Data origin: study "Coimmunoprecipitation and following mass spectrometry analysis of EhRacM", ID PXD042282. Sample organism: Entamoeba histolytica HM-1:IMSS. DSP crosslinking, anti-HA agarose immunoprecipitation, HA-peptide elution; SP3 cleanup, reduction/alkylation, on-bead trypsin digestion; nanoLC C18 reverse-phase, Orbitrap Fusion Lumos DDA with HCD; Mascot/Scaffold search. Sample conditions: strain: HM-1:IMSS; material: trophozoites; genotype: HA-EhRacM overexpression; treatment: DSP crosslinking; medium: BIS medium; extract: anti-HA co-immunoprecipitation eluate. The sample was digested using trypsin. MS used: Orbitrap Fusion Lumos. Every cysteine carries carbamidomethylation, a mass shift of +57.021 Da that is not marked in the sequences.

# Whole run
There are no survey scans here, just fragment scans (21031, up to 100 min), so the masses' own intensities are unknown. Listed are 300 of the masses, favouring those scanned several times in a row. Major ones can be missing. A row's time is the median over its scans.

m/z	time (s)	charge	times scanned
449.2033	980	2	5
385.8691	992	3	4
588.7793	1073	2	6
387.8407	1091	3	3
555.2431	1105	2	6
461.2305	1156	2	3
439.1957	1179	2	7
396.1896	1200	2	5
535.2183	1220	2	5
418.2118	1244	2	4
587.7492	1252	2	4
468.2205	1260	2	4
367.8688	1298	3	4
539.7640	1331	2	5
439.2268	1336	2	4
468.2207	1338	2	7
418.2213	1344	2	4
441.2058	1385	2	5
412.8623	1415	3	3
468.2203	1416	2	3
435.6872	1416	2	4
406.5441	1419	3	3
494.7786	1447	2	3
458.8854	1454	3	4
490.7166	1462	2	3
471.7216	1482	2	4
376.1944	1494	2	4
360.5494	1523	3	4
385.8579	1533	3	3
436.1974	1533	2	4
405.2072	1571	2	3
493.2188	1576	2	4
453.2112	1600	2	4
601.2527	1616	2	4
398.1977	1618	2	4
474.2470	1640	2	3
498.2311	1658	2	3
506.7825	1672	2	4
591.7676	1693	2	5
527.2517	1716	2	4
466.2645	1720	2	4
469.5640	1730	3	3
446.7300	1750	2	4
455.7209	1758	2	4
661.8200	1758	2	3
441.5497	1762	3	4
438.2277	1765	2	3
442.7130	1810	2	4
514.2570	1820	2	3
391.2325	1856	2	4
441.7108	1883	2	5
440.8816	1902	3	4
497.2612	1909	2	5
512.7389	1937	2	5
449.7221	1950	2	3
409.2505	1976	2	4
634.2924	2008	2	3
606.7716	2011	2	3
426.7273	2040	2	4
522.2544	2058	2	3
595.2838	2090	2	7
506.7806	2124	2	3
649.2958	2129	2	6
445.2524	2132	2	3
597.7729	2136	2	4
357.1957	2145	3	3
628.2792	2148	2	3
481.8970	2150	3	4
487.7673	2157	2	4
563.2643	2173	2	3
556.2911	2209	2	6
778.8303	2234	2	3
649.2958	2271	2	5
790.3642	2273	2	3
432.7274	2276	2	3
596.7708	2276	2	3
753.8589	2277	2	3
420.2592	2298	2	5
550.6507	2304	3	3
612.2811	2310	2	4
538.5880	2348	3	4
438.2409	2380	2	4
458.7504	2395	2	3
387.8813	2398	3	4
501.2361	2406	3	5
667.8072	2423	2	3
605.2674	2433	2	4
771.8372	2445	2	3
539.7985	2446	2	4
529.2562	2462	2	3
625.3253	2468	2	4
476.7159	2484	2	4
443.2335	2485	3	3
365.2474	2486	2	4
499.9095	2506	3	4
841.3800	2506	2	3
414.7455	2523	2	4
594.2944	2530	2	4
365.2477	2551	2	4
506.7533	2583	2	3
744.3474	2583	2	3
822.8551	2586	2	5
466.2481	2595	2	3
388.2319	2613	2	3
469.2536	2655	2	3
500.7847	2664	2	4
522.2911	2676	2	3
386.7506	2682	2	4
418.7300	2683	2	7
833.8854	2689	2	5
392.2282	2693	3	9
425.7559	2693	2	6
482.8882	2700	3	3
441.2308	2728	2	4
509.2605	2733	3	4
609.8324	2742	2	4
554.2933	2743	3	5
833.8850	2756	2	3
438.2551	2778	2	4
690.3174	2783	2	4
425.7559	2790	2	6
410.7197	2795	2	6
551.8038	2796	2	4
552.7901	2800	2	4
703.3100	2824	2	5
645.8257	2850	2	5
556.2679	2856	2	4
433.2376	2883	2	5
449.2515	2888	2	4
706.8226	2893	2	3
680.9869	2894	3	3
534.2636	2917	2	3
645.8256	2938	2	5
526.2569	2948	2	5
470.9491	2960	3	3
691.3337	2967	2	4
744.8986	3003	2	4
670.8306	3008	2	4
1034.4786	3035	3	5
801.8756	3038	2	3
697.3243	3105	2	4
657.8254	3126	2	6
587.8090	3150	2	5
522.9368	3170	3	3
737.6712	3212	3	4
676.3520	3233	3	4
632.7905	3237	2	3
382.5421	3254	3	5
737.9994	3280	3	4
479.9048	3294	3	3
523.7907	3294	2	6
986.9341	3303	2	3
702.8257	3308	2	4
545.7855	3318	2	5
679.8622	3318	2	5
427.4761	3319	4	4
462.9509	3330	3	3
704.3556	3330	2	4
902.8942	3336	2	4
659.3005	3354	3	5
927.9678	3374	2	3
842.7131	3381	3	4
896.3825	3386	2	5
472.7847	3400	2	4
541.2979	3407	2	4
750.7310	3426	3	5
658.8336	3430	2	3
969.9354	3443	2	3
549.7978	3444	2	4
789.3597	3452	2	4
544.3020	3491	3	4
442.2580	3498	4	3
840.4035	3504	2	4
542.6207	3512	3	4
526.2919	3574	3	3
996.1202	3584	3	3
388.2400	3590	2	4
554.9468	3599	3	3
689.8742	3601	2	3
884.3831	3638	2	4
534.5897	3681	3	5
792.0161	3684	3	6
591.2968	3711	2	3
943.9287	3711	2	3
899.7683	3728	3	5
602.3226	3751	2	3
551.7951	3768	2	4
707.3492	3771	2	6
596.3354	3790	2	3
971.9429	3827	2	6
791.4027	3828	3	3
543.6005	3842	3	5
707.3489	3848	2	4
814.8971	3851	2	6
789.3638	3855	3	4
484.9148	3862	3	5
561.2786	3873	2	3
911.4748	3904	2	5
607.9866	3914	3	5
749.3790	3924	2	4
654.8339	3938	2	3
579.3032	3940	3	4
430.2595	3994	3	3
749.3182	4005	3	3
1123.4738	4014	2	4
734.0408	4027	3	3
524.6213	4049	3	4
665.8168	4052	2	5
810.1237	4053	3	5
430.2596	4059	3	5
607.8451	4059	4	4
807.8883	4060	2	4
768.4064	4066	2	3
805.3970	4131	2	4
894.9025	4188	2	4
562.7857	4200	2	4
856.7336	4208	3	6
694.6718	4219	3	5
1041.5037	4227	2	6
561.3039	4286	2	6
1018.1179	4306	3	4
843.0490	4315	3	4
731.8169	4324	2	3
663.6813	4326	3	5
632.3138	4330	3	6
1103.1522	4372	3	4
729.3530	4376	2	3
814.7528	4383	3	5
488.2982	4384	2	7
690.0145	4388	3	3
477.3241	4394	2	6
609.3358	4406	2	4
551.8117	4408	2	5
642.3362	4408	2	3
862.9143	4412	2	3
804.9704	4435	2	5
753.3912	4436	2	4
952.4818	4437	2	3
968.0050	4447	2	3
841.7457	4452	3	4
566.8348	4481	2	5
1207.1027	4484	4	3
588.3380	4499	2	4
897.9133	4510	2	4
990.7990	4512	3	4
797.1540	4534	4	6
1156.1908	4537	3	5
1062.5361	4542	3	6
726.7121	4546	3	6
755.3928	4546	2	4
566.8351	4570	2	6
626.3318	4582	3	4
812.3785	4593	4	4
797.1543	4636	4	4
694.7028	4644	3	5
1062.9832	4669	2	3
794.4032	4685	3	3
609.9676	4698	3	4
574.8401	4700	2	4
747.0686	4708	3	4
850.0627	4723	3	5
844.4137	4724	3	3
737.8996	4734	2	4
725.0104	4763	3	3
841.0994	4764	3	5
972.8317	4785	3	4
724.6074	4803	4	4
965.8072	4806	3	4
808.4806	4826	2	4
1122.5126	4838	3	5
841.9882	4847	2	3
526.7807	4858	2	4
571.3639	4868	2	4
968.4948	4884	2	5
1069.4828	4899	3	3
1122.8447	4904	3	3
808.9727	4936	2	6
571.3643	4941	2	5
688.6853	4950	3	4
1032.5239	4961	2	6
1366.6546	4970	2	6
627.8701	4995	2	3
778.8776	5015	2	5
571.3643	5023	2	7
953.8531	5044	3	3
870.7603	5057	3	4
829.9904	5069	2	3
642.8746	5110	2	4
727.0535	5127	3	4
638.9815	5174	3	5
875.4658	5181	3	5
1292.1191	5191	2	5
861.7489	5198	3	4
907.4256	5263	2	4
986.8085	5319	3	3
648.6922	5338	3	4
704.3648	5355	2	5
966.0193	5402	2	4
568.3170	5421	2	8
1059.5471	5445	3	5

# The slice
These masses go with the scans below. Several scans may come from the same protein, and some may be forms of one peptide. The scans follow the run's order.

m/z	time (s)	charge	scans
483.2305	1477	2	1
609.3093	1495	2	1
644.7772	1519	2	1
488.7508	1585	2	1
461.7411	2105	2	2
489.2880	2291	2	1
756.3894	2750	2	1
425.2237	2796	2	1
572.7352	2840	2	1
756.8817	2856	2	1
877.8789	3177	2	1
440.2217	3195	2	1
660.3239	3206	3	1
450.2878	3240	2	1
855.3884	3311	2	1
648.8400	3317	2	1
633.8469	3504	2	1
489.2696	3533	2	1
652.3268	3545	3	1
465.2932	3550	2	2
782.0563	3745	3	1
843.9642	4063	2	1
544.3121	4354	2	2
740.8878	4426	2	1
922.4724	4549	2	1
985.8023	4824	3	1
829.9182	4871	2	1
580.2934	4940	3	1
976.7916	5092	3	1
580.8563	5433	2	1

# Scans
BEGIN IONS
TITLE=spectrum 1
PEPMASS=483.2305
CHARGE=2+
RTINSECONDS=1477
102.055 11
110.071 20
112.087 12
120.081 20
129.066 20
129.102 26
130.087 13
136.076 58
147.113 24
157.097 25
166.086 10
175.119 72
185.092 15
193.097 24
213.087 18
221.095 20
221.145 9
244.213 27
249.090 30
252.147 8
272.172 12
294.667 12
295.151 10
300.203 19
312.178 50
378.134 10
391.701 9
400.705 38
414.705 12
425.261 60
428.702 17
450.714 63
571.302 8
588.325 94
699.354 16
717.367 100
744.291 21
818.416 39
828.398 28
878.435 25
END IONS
Peptide call: M[+15.9949]TEYIHR
Match confidence: secure
Labelled peaks:
717.367: y5
588.325: y4
175.119: y1
425.261: y3
136.076: immonium Y
312.178: y2
818.416: y6
400.705: y6-H2O(2+)
249.090: b2
221.095: a2
110.071: immonium H
699.354: y5-H2O
185.092: b2-CH4SO
294.667: y4(2+)
112.087: immonium R-NH3
102.055: immonium E
295.151: y2-NH3
378.134: b3
571.302: y4-NH3

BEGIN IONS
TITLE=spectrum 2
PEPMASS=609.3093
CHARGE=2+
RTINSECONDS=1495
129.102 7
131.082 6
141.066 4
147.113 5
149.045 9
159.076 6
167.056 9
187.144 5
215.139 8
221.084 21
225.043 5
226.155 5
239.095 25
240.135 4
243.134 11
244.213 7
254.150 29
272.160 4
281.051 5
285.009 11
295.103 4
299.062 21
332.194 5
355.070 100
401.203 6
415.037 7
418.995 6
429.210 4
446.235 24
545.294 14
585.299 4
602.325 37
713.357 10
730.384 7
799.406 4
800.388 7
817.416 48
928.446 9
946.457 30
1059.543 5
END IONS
Peptide call: GTIESQGVNNAK
Match confidence: secure
Labelled peaks:
817.416: y8
602.325: y6
946.457: y9
254.150: b3-H2O
446.235: y4
243.134: internal IE
713.357: y7-NH3
928.446: y9-H2O
215.139: internal TI
730.384: y7
800.388: y8-NH3
129.102: y1-H2O
159.076: b2
401.203: b4
131.082: a2
147.113: y1
1059.543: y10
187.144: internal TI-CO
332.194: y3
429.210: y4-NH3
141.066: b2-H2O
272.160: b3
585.299: y6-NH3
799.406: y8-H2O

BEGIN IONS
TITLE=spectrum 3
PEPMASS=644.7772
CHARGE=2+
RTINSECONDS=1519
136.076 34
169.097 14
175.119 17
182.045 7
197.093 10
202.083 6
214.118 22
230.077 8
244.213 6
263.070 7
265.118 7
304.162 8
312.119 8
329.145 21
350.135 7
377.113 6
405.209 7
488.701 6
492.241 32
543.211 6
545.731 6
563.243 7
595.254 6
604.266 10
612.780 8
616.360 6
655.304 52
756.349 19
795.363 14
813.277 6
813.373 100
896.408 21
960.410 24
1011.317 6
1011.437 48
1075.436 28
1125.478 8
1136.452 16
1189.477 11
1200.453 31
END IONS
Peptide call: VNDM[+15.9949]GTYSTER
Match confidence: secure
Labelled peaks:
813.373: y7
655.304: y5
1011.437: y9-CH4SO
136.076: immonium Y
492.241: y4
1075.436: y9
960.410: y8
214.118: b2
329.145: b3
896.408: y8-CH4SO
756.349: y6
175.119: y1
795.363: y7-H2O
1189.477: y10
197.093: b2-NH3
230.077: internal ND
1125.478: y10-CH4SO
312.119: b3-NH3
304.162: y2
612.780: prec-CH4SO(2+)
405.209: y3
265.118: internal TY
263.070: internal DM[+15.9949]
202.083: internal ND-CO
377.113: internal NDM[+15.9949]

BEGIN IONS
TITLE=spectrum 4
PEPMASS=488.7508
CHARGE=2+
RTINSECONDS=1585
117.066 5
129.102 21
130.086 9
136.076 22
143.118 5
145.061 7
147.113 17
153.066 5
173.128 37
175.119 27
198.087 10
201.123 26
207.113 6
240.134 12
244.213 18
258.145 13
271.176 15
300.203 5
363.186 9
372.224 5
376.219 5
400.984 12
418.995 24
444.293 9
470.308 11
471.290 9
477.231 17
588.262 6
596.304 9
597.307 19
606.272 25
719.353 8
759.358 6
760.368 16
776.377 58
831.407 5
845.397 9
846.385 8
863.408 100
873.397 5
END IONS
Peptide call: ISGIENSEK
Match confidence: secure
Labelled peaks:
863.408: y8
776.377: y7
173.128: a2
201.123: b2
606.272: y5
129.102: y1-H2O
477.231: y4
147.113: y1
258.145: b3
240.134: b3-H2O
130.086: y1-NH3
596.304: b6-H2O
363.186: y3
845.397: y8-H2O
846.385: y8-NH3
719.353: y6
145.061: internal SG
759.358: y7-NH3
588.262: y5-H2O
117.066: internal SG-CO

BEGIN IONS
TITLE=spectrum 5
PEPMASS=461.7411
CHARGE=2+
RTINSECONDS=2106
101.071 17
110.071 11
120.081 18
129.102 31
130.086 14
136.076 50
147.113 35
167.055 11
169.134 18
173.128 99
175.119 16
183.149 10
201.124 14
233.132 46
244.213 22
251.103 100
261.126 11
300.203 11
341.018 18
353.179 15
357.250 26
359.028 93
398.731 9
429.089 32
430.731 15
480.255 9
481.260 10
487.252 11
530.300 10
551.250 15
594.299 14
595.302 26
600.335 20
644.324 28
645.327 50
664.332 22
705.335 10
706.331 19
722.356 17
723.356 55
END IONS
Peptide call: SIQNGFTR
Match confidence: secure
Labelled peaks:
173.128: a2
120.081: immonium F
101.071: immonium Q
722.356: y6
175.119: y1
594.299: y5
201.124: b2
705.335: y6-NH3
480.255: y4

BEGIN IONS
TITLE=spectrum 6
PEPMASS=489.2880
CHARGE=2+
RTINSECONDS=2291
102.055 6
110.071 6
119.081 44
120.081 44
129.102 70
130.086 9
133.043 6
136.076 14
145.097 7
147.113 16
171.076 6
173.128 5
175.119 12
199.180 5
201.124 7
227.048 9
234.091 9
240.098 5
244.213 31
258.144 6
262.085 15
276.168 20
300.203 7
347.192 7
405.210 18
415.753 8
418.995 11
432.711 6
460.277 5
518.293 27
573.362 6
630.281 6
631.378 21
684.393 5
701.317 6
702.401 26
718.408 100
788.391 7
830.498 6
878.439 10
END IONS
Peptide call: FKEILAEK
Match confidence: secure
Labelled peaks:
129.102: y1-H2O
120.081: immonium F
518.293: b4
702.401: y6
631.378: b5
276.168: b2
405.210: b3
147.113: y1
130.086: y1-NH3
415.753: y7(2+)
347.192: y3
102.055: immonium E
258.144: y2-H2O
830.498: y7
573.362: y5
460.277: y4
684.393: y6-H2O

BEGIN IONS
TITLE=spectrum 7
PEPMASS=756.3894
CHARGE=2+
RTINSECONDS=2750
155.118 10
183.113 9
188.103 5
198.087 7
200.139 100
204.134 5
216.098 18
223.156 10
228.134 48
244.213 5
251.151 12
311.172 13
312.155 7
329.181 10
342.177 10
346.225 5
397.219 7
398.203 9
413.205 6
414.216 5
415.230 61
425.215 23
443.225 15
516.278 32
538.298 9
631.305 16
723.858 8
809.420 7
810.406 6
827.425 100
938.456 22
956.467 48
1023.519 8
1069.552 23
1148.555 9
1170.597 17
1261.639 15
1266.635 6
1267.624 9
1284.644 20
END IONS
Peptide call: NINTIEPVDTPNGK
Match confidence: secure
Labelled peaks:
827.425: y8
200.139: a2
415.230: y4
228.134: b2
956.467: y9
516.278: y5
425.215: b4-H2O
1069.552: y10
938.456: y9-H2O
1284.644: y12
216.098: internal NT
1170.597: y11
631.305: y6
443.225: b4
311.172: internal INT-H2O
342.177: b3
329.181: internal INT
398.203: y4-NH3
1267.624: y12-NH3
538.298: b5-H2O
809.420: y8-H2O
312.155: internal PVD
198.087: internal NT-H2O
397.219: y4-H2O
413.205: internal PVDT
810.406: y8-NH3
1266.635: y12-H2O
188.103: internal NT-CO
204.134: y2
414.216: y8(2+)

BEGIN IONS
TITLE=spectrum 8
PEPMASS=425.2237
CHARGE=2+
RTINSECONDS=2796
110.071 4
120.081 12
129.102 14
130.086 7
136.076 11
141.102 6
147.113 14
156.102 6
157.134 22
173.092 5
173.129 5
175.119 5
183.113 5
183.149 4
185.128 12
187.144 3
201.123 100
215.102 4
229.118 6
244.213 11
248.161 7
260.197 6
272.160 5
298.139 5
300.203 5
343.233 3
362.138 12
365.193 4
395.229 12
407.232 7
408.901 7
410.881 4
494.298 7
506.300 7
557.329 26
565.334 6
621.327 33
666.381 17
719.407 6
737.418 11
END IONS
Peptide call: DIDVM[+15.9949]IK
Match confidence: probable
Labelled peaks:
201.123: a2
621.327: y5
557.329: y5-CH4SO
147.113: y1
129.102: y1-H2O
362.138: internal DVM[+15.9949]
130.086: y1-NH3
407.232: y3
506.300: y4
229.118: b2
260.197: y2
215.102: internal DV
343.233: y3-CH4SO
Probably mixed in: LATAVFTK, charge 2, m/z 425.76; its peaks: b2 185.128, y2 248.161, y3 395.229, y4 494.298, y5 565.334, y6 666.381, y7 737.418

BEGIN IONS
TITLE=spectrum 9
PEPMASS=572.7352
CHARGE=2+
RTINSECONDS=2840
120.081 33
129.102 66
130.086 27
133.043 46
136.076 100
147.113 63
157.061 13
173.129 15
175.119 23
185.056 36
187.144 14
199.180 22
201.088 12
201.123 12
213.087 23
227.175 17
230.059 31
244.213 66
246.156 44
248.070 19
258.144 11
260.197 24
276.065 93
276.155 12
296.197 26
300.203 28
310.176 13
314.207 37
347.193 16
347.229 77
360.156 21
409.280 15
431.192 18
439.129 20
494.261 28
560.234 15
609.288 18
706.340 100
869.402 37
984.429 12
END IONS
Peptide call: CDYPDFAEK
Match confidence: secure
Labelled peaks:
136.076: immonium Y
706.340: y6
276.065: b2
129.102: y1-H2O
147.113: y1
133.043: a1
869.402: y7
120.081: immonium F
494.261: y4
130.086: y1-NH3
213.087: internal PD
360.156: internal PDF
439.129: b3
248.070: a2
431.192: internal PDFA
609.288: y5
347.193: y3
560.234: internal PDFAE
201.088: internal AE
984.429: y8
276.155: y2
258.144: y2-H2O

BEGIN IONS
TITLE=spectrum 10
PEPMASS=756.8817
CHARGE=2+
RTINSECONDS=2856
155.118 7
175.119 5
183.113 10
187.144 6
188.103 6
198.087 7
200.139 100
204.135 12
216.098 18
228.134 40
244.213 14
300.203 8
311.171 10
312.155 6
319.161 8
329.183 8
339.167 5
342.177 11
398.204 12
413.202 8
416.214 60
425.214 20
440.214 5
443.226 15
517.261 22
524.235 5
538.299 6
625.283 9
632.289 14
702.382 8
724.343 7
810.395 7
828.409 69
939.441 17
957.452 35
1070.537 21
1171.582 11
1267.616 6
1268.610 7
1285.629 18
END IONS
Relative to scan 7, the neutral mass is about 0.98 Da heavier. The peaks in common include scan 7's b2, b3, b4 and y2. Moved by the same mass: scan 7's y4 to 416.214, y5 to 517.261, y6 to 632.289, y8 to 828.409, y9 to 957.452.
Peptide call: NINTIEPVDTPN[+0.9840]GK
Match confidence: secure
Labelled peaks:
200.139: a2
828.409: y8
416.214: y4
228.134: b2
957.452: y9
517.261: y5
1070.537: y10
425.214: b4-H2O
1285.629: y12
216.098: internal NT
939.441: y9-H2O
443.226: b4
632.289: y6
398.204: y4-H2O
204.135: y2
342.177: b3
1171.582: y11
311.171: internal INT-H2O
625.283: internal PVDTPN[+0.9840]
329.183: internal INT
413.202: internal PVDT
319.161: y3
198.087: internal NT-H2O
810.395: y8-H2O
1268.610: y12-NH3
312.155: internal PVD
538.299: b5-H2O
1267.616: y12-H2O
188.103: internal NT-CO

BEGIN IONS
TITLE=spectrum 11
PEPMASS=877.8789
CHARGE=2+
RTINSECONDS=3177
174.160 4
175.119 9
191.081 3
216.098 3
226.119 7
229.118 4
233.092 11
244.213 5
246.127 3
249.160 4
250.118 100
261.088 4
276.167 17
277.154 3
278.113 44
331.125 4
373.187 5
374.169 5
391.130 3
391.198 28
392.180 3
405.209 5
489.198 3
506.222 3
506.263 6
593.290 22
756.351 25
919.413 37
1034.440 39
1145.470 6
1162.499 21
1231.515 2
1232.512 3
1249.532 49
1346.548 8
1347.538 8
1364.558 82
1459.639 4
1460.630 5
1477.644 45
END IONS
Peptide call: NYLDSQDYYSTETR
Match confidence: secure
Labelled peaks:
250.118: a2
1364.558: y11
1249.532: y10
1477.644: y12
278.113: b2
1034.440: y8
919.413: y7
391.198: b3
756.351: y6
593.290: y5
1162.499: y9
276.167: y2
175.119: y1
1347.538: y11-NH3
1346.548: y11-H2O
1145.470: y9-NH3
373.187: b3-H2O
405.209: y3
374.169: b3-NH3
1460.630: y12-H2O iso1
229.118: internal LD
249.160: internal YL-CO
1459.639: y12-H2O
261.088: b2-NH3
331.125: internal DSQ
1232.512: y10-NH3
506.222: b4
489.198: b4-NH3
216.098: internal SQ
392.180: internal YLD
277.154: internal YL
1231.515: y10-H2O

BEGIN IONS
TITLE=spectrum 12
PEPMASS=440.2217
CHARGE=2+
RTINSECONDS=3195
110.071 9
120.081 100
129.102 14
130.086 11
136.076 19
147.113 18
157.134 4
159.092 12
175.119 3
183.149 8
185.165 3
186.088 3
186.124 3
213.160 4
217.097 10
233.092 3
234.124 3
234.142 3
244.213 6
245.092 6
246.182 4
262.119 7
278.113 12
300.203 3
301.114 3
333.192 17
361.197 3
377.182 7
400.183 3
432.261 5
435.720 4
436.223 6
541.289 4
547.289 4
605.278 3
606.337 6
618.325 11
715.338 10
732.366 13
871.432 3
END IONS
Peptide call: FNADVWK
Match confidence: secure
Labelled peaks:
120.081: immonium F
147.113: y1
333.192: y2
129.102: y1-H2O
732.366: y6
159.092: immonium W
130.086: y1-NH3
618.325: y5
715.338: y6-NH3
262.119: b2
245.092: b2-NH3
432.261: y3
547.289: y4
301.114: internal NAD
186.088: internal NA
400.183: internal NADV
234.124: a2

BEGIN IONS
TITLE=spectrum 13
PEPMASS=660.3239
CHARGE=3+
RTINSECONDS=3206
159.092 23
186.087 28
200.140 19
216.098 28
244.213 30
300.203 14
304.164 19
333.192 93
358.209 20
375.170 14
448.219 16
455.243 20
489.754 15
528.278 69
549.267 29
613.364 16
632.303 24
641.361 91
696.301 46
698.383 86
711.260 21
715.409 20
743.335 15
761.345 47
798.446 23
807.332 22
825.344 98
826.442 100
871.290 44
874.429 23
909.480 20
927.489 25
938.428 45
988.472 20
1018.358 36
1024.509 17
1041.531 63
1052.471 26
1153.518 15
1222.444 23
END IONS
Peptide call: LREELGQTNIEM[+15.9949]TDWK
Match confidence: secure
Labelled peaks:
826.442: b7
825.344: y6
333.192: y2
641.361: b5
698.383: b6
528.278: b4
1041.531: b9
761.345: y6-CH4SO
696.301: y5
938.428: y7
549.267: y4
186.087: internal GQ
216.098: y3-NH3(2+)
1052.471: y8
927.489: b8
632.303: y5-CH4SO
874.429: y7-CH4SO
798.446: a7
159.092: immonium W
807.332: y6-H2O
909.480: b8-H2O
988.472: y8-CH4SO
455.243: b8-H2O(2+)
1024.509: b9-NH3
613.364: a5
448.219: y3
1153.518: y9
Probably mixed in: VGFFCCDSDSK, charge 2, m/z 661.26; its peaks: b3 304.164, y6 711.260, y7 871.290, y8 1018.358, y10 1222.444

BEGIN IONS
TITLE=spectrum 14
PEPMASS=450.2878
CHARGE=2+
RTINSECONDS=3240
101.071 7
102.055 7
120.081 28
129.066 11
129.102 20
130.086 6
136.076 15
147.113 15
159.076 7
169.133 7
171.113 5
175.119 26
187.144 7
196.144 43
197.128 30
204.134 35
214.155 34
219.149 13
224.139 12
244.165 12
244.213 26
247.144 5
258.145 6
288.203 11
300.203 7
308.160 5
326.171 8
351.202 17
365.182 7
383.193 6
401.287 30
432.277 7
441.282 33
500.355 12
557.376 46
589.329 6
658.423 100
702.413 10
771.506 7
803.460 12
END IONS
Peptide call: QITGVLLR
Match confidence: secure
Labelled peaks:
658.423: y6
557.376: y5
214.155: a2
441.282: prec-H2O(2+)
401.287: y3
175.119: y1
500.355: y4
224.139: b2-H2O
288.203: y2
326.171: b3-NH3
101.071: a1
771.506: y7
159.076: internal TG
258.145: internal TGV
383.193: b4-NH3

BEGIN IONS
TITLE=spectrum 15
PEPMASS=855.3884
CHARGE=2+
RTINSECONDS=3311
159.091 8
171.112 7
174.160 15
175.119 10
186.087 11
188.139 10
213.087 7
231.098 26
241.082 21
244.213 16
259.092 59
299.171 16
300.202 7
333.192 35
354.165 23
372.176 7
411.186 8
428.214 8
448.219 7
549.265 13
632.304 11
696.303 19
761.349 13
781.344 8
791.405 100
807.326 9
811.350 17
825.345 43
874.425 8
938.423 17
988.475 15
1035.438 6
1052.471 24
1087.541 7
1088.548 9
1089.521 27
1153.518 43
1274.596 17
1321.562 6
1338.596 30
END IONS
Relative to scan 13, the neutral mass is about 269.19 Da lighter. Recurring here: scan 13's y2, y3, y4, y5, y6, y7, y8 and y9. Shifted by that mass: scan 13's b4 to 259.092 (b2 here), b5 to 372.176 (b3 here).
Peptide call: EELGQTNIEM[+15.9949]TDWK
Match confidence: secure
Labelled peaks:
259.092: b2
825.345: y6
1153.518: y9
333.192: y2
1338.596: y11
1089.521: y9-CH4SO
231.098: a2
1052.471: y8
354.165: b3-H2O
241.082: b2-H2O
696.303: y5
938.423: y7
1274.596: y11-CH4SO
299.171: internal LGQ
988.475: y8-CH4SO
761.349: y6-CH4SO
549.265: y4
632.304: y5-CH4SO
186.087: internal GQ
807.326: y6-H2O
411.186: b4-H2O
874.425: y7-CH4SO
428.214: internal ELGQ
159.091: immonium W
171.112: internal LG
372.176: b3
448.219: y3
1321.562: y11-NH3
1035.438: y8-NH3

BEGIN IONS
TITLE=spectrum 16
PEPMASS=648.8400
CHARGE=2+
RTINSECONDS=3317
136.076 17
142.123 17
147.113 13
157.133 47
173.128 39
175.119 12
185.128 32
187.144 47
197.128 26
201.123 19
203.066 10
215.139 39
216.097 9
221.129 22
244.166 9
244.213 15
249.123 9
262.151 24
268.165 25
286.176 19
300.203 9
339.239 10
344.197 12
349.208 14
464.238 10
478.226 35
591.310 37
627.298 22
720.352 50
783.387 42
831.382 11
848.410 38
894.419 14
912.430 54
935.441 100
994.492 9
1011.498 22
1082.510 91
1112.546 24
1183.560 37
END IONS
Peptide call: ALTVEGVYDTTK
Match confidence: secure
Labelled peaks:
912.430: y8
157.133: a2
783.387: y7
185.128: b2
268.165: b3-H2O
1112.546: y10
1011.498: y9
627.298: y5
286.176: b3
136.076: immonium Y
349.208: y3
894.419: y8-H2O
147.113: y1
464.238: y4
Probably mixed in: ITFSQELSESR, charge 2, m/z 648.82; its peaks: y1 175.119, b2 215.139, y2 262.151, y4 478.226, y5 591.310, y6 720.352, y7 848.410, y8 935.441, y9 1082.510, y10 1183.560

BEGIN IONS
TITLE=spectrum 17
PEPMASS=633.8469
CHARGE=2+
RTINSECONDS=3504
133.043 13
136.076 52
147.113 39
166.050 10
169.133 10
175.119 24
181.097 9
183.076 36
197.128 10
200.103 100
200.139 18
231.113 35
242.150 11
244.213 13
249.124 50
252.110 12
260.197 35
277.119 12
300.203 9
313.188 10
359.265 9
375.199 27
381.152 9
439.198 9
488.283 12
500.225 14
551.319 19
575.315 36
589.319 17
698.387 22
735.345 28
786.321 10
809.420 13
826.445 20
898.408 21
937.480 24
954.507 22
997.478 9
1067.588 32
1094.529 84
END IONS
Peptide call: AQIQQFYQLK
Match confidence: secure
Labelled peaks:
200.103: b2
136.076: immonium Y
147.113: y1
183.076: b2-NH3
260.197: y2
1067.588: y8
937.480: y7-NH3
954.507: y7
698.387: y5
826.445: y6
551.319: y4
809.420: y6-NH3
242.150: internal QI
313.188: b3
439.198: internal QFY
Probably mixed in: EFFENHPVYCSIAER, charge 3, m/z 633.29; its peaks: y1 175.119, b2 277.119, y3 375.199, y4 488.283, y5 575.315, y6 735.345, y7 898.408, y8 997.478, y9 1094.529

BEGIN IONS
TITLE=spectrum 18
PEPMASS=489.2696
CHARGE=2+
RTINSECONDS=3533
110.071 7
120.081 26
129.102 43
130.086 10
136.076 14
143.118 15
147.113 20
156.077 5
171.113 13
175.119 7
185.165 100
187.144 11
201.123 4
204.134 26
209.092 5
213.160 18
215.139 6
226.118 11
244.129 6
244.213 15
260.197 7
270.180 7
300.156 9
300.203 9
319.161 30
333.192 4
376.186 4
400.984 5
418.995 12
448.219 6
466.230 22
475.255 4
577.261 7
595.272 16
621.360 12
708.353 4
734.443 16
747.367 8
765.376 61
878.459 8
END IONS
Peptide call: KDIDVM[+15.9949]IK
Match confidence: uncertain
Labelled peaks:
129.102: y1-H2O
147.113: y1
226.118: b2-H2O
130.086: y1-NH3
260.197: y2
244.129: b2

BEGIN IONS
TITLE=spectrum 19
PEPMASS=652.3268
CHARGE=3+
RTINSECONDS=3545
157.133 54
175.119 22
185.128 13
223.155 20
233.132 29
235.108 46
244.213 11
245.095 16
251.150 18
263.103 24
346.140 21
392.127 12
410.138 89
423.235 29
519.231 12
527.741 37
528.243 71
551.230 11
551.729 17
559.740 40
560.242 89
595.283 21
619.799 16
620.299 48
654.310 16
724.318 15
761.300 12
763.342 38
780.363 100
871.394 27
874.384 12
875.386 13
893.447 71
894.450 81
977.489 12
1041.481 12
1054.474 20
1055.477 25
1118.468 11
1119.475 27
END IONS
Peptide call: HLIQSYVDKFEYEQR
Match confidence: probable
Labelled peaks:
871.394: y6
175.119: y1
595.283: y4
223.155: a2
251.150: b2
Probably mixed in: DFM[+15.9949]IQGGDFTR, charge 2, m/z 651.79; its peaks: b2 263.103, b3 410.138, y3 423.235, y7 780.363, y8 893.447

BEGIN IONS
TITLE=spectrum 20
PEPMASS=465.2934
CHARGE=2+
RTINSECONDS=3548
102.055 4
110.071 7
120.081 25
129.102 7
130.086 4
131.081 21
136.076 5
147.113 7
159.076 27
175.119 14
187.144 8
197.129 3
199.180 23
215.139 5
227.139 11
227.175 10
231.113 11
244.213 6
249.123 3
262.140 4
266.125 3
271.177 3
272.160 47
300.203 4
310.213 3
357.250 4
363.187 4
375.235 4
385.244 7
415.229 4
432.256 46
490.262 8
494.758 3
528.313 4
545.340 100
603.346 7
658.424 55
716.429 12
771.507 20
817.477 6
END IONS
Peptide call: SALIIGSIR
Match confidence: secure
Labelled peaks:
545.340: y5
658.424: y6
272.160: b3
432.256: y4
159.076: b2
199.180: internal LI-CO
131.081: a2
771.507: y7
175.119: y1
227.175: internal LI
385.244: b4
357.250: a4
415.229: y4-NH3
375.235: y3
528.313: y5-NH3
271.177: y2-NH3

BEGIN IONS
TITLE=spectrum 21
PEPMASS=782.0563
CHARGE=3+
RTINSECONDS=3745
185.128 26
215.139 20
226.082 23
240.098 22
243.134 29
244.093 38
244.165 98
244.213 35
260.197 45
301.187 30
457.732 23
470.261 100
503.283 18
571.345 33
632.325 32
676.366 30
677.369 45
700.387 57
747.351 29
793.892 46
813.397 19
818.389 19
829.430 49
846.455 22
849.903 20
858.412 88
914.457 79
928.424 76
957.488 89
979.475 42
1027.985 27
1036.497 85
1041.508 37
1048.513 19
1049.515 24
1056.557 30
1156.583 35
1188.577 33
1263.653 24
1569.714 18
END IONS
Peptide call: ISGKPASSGEIEFIDDEVPEPK
Match confidence: probable
Labelled peaks:
470.261: y4
244.165: y2
914.457: b10
928.424: y8
1041.508: y9
1156.583: b12
1188.577: y10
457.732: b10(2+)
813.397: y7
Probably mixed in: KISELEEQVNELESRPVGTGNADENEIK, charge 4, m/z 782.64; its peaks: y2 260.197, y4 503.283, b5 571.345, y5 632.325, b6 700.387, y6 747.351, y7 818.389, b7 829.430, b8 957.488, b9 1056.557

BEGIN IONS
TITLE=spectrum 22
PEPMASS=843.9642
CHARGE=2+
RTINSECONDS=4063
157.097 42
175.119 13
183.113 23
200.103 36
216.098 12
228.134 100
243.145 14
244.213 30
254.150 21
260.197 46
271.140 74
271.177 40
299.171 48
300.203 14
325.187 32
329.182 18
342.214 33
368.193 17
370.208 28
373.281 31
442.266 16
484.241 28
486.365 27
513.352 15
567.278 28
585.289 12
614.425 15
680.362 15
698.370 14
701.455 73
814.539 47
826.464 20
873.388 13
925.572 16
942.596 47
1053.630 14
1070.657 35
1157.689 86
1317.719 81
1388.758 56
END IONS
Peptide call: VGAAACSQQLSQLLIK
Match confidence: secure
Labelled peaks:
228.134: b3
1157.689: y10
1317.719: y11
271.140: internal GAAA
701.455: y6
1388.758: y12
299.171: b4
814.539: y7
942.596: y8
260.197: y2
157.097: b2
271.177: a4
200.103: internal GAA
1070.657: y9
342.214: a5
373.281: y3
370.208: b5
486.365: y4
329.182: internal QLS
442.266: internal LSQL
925.572: y8-NH3
614.425: y5
1053.630: y9-NH3
873.388: b9
216.098: internal SQ

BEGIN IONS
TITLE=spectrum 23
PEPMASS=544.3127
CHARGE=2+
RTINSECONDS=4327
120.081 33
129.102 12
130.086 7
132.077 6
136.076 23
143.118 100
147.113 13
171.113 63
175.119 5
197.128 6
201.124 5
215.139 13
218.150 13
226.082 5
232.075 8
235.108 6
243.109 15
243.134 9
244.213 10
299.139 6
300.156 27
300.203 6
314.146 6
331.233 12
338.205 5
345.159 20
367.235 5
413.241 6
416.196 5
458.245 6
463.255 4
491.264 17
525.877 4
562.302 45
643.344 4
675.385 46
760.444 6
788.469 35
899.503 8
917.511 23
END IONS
Peptide call: GLELLACIAK
Match confidence: secure
Labelled peaks:
143.118: a2
171.113: b2
675.385: y6
562.302: y5
788.469: y7
300.156: b3
917.511: y8
345.159: internal LAC
491.264: y4
218.150: y2
215.139: internal LE-CO
147.113: y1
129.102: y1-H2O
331.233: y3
243.134: internal LE
899.503: y8-H2O
232.075: internal AC
130.086: y1-NH3
458.245: internal LLAC
413.241: b4
201.124: y2-NH3
416.196: internal ACIA

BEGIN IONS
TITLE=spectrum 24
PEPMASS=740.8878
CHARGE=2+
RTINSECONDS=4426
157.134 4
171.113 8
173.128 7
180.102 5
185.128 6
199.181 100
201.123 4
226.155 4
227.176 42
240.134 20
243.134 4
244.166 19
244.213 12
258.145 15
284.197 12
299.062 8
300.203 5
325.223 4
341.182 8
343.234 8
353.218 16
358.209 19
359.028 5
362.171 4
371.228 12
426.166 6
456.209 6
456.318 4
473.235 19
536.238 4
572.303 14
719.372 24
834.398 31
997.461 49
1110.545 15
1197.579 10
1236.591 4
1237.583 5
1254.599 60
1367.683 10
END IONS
Peptide call: ILGSLYDFVDNPK
Match confidence: secure
Labelled peaks:
199.181: a2
1254.599: y11
997.461: y8
227.176: b2
834.398: y7
719.372: y6
240.134: internal LGS-H2O
473.235: y4
358.209: y3
244.166: y2
353.218: b4-H2O
1110.545: y9
258.145: internal LGS
572.303: y5
371.228: b4
284.197: b3
1197.579: y10
1367.683: y12
343.234: a4
341.182: y3-NH3
171.113: internal LG
173.128: internal SL-CO
456.209: y4-NH3
426.166: internal YDF
1237.583: y11-NH3
1236.591: y11-H2O
201.123: internal SL
362.171: internal DFV
226.155: y2-H2O

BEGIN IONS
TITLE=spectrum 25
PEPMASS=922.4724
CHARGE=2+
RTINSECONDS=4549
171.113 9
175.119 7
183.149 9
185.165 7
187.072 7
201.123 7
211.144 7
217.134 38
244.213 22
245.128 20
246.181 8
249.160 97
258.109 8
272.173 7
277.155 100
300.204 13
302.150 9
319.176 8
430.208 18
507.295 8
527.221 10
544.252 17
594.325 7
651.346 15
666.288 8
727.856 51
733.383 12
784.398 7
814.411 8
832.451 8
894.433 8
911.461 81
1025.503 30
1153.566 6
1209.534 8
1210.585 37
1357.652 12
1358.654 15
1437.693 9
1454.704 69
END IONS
Peptide call: LYIPFGQNPYGSNFVK
Match confidence: secure
Labelled peaks:
277.155: b2
249.160: a2
911.461: y8
1454.704: y13
727.856: y13(2+)
217.134: internal PF-CO
1210.585: y11
1025.503: y9
245.128: internal PF
430.208: internal PFGQ
544.252: internal PFGQN
651.346: y6
1358.654: y12 iso1
1357.652: y12
302.150: internal PFG
183.149: internal IP-CO
894.433: y8-NH3
666.288: internal PYGSNF
507.295: y4
246.181: y2
814.411: y7
211.144: internal IP
594.325: y5
784.398: y14(2+)
1153.566: y10

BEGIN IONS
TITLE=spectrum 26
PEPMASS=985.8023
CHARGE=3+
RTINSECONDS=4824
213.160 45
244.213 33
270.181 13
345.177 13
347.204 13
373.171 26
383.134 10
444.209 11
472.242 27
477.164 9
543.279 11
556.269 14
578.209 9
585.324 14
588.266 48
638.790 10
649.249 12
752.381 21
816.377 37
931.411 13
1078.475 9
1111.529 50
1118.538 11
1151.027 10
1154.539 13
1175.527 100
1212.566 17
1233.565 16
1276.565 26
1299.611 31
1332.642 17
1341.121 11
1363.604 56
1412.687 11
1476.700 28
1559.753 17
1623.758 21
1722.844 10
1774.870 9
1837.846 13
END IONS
Peptide call: VIGSDIATDM[+15.9949]VDVFLSTPFDGM[+15.9949]QHTAR
Match confidence: secure
Labelled peaks:
1175.527: y10
1363.604: y12
1111.529: y10-CH4SO
588.266: y10(2+)
213.160: b2
816.377: y7
1299.611: y12-CH4SO
1476.700: y13
472.242: b5
373.171: internal IGSD
1276.565: y11
752.381: y7-CH4SO
1623.758: y14
1559.753: y14-CH4SO
1332.642: b13
1233.565: b12
556.269: y10-CH4SO(2+)
585.324: b6
931.411: y8
347.204: y3
270.181: b3
1837.846: y16
1412.687: y13-CH4SO
1118.538: b11
638.790: y11(2+)
477.164: internal DM[+15.9949]VD
1078.475: y9

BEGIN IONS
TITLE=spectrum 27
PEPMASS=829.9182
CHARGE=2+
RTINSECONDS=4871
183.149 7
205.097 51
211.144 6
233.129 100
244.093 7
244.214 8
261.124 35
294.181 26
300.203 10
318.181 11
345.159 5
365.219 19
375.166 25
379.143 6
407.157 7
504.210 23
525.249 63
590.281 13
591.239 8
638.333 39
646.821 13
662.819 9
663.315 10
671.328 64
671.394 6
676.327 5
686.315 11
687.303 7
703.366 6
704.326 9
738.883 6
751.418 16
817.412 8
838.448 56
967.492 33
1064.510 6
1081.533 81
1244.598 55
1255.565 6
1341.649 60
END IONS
Peptide call: FGLPYNESLICAFK
Match confidence: secure
Labelled peaks:
233.129: internal PY-CO
1081.533: y9
671.328: y11(2+)
525.249: y4
1341.649: y11
838.448: y7
1244.598: y10
205.097: b2
638.333: y5
261.124: internal PY
967.492: y8
294.181: y2
375.166: internal PYN
504.210: internal PYNE
365.219: y3
751.418: y6
318.181: b3
663.315: y11-NH3(2+) iso1
662.819: y11-NH3(2+)
704.326: internal PYNESL
591.239: internal PYNES
244.093: internal NE
407.157: internal YNE
183.149: internal LP-CO
1064.510: y9-NH3
211.144: internal LP
379.143: internal CAF
345.159: internal ICA

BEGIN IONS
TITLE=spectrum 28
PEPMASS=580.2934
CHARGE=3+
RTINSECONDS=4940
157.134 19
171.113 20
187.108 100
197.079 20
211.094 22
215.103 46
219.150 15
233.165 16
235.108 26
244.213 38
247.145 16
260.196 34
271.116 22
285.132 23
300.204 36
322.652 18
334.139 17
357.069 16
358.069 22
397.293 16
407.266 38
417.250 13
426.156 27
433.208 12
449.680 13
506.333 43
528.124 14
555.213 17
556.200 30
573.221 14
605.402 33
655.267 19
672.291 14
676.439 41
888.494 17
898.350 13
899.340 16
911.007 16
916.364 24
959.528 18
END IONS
Peptide call: QCHFVEDFAVVFLK
Match confidence: secure
Labelled peaks:
506.333: y4
676.439: y6
407.266: y3
260.196: y2
605.402: y5
556.200: b4-NH3
426.156: b3
916.364: b7
655.267: b5-NH3
555.213: b4-H2O
334.139: internal DFA
899.340: b7-NH3
672.291: b5
573.221: b4
898.350: b7-H2O
449.680: b7-H2O(2+)
417.250: internal FAVV
433.208: internal DFAV

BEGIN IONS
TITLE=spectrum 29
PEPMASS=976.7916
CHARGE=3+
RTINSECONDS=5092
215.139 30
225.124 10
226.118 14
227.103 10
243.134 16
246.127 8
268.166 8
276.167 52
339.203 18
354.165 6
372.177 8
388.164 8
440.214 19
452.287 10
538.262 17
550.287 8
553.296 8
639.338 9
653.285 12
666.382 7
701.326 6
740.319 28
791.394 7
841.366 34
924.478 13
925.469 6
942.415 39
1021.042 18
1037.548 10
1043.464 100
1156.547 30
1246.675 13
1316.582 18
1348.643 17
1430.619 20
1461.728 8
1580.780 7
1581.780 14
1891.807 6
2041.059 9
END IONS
Peptide call: EIEPVAGDILSTCLNCITTTSDFDTR
Match confidence: secure
Labelled peaks:
1043.464: y9
276.167: y2
942.415: y8
841.366: y7
1156.547: y10
215.139: a2
740.319: y6
1430.619: y12
440.214: internal PVAGD
1316.582: y11
538.262: y4
243.134: b2
653.285: y5
225.124: b2-H2O
1037.548: b10
227.103: internal EP
639.338: b6
388.164: internal CLN
372.177: b3
268.166: internal PVA
550.287: b5-H2O
553.296: internal PVAGDI
354.165: b3-H2O
1891.807: y16

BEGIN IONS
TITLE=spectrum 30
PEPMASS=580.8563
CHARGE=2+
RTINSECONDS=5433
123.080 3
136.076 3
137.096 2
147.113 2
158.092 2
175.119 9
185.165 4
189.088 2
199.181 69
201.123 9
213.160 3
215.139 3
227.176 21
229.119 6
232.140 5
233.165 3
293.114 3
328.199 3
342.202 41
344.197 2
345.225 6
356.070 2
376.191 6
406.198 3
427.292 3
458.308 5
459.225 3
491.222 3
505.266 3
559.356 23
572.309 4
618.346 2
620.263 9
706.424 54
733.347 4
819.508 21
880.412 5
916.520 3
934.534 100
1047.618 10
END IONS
Peptide call: LIDIFTLLGR
Match confidence: secure
Labelled peaks:
934.534: y8
199.181: a2
706.424: y6
342.202: b3
559.356: y5
819.508: y7
227.176: b2
1047.618: y9
201.123: internal ID-CO
175.119: y1
229.119: internal ID
345.225: y3
232.140: y2
458.308: y4
916.520: y8-H2O
328.199: y3-NH3
215.139: internal TL
158.092: y1-NH3

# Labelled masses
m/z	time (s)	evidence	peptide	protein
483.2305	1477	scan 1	M[+15.9949]TEYIHR	VASt domain-containing protein (C4M0I0)
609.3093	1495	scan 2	GTIESQGVNNAK	VASt domain-containing protein (C4M0I0)
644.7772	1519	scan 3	VNDM[+15.9949]GTYSTER	Ribose 5-phosphate isomerase, putative (C4MB22)
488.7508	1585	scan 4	ISGIENSEK	VASt domain-containing protein (C4M0I0)
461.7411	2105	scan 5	SIQNGFTR	VASt domain-containing protein (C4M0I0)
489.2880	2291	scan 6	FKEILAEK	VASt domain-containing protein (C4M0I0)
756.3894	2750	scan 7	NINTIEPVDTPNGK	VASt domain-containing protein (C4M0I0)
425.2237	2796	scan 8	DIDVM[+15.9949]IK	VASt domain-containing protein (C4M0I0)
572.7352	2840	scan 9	CDYPDFAEK	Ribose 5-phosphate isomerase, putative (C4MB22)
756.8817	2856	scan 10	NINTIEPVDTPN[+0.9840]GK	VASt domain-containing protein (C4M0I0)
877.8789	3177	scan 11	NYLDSQDYYSTETR	VASt domain-containing protein (C4M0I0)
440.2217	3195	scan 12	FNADVWK	VASt domain-containing protein (C4M0I0)
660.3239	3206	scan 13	LREELGQTNIEM[+15.9949]TDWK	VASt domain-containing protein (C4M0I0)
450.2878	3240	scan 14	QITGVLLR	HEAT repeat domain containing protein (C4M930)
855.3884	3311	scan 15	EELGQTNIEM[+15.9949]TDWK	VASt domain-containing protein (C4M0I0)
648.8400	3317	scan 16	ALTVEGVYDTTK	HEAT repeat domain containing protein (C4M930)
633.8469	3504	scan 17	AQIQQFYQLK	VASt domain-containing protein (C4M0I0)
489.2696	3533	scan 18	KDIDVM[+15.9949]IK (uncertain)	VASt domain-containing protein (C4M0I0), if the peptide is right
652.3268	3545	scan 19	HLIQSYVDKFEYEQR	VASt domain-containing protein (C4M0I0)
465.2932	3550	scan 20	SALIIGSIR	VASt domain-containing protein (C4M0I0)
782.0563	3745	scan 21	ISGKPASSGEIEFIDDEVPEPK	VASt domain-containing protein (C4M0I0)
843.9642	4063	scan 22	VGAAACSQQLSQLLIK	HEAT repeat domain containing protein (C4M930)
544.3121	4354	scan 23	GLELLACIAK	HEAT repeat domain containing protein (C4M930)
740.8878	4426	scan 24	ILGSLYDFVDNPK	HEAT repeat domain containing protein (C4M930)
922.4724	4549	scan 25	LYIPFGQNPYGSNFVK	HEAT repeat domain containing protein (C4M930)
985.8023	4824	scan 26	VIGSDIATDM[+15.9949]VDVFLSTPFDGM[+15.9949]QHTAR	Ribose 5-phosphate isomerase, putative (C4MB22)
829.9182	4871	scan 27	FGLPYNESLICAFK	VASt domain-containing protein (C4M0I0)
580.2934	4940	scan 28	QCHFVEDFAVVFLK	VASt domain-containing protein (C4M0I0)
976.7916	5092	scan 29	EIEPVAGDILSTCLNCITTTSDFDTR	HEAT repeat domain containing protein (C4M930)
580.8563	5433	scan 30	LIDIFTLLGR	HEAT repeat domain containing protein (C4M930)

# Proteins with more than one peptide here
- Scans 1, 2, 4, 5, 6, 7, 8, 10, 11, 12, 13, 15, 17, 19, 20, 21, 27 and 28: 17 peptides of VASt domain-containing protein (EHI_024350, C4M0I0). These scans cover residues 19-39, 68-74, 102-110, 231-238, 323-336, 342-353, 355-361, 367-388, 426-463, 468-477, 479-501 and 543-557 of its 604 residues. Scan 18 may belong here too.
- Scans 3, 9 and 26: 3 peptides of Ribose 5-phosphate isomerase, putative (EHI_176150, C4MB22). These scans cover residues 29-48 and 109-135 of its 146 residues.
- Scans 14, 16, 22, 23, 24, 25, 29 and 30: 8 peptides of HEAT repeat domain containing protein (EHI_097470, C4M930). These scans cover residues 57-64, 187-199, 466-491, 540-549, 715-730, 782-807 and 1036-1047 of its 1055 residues.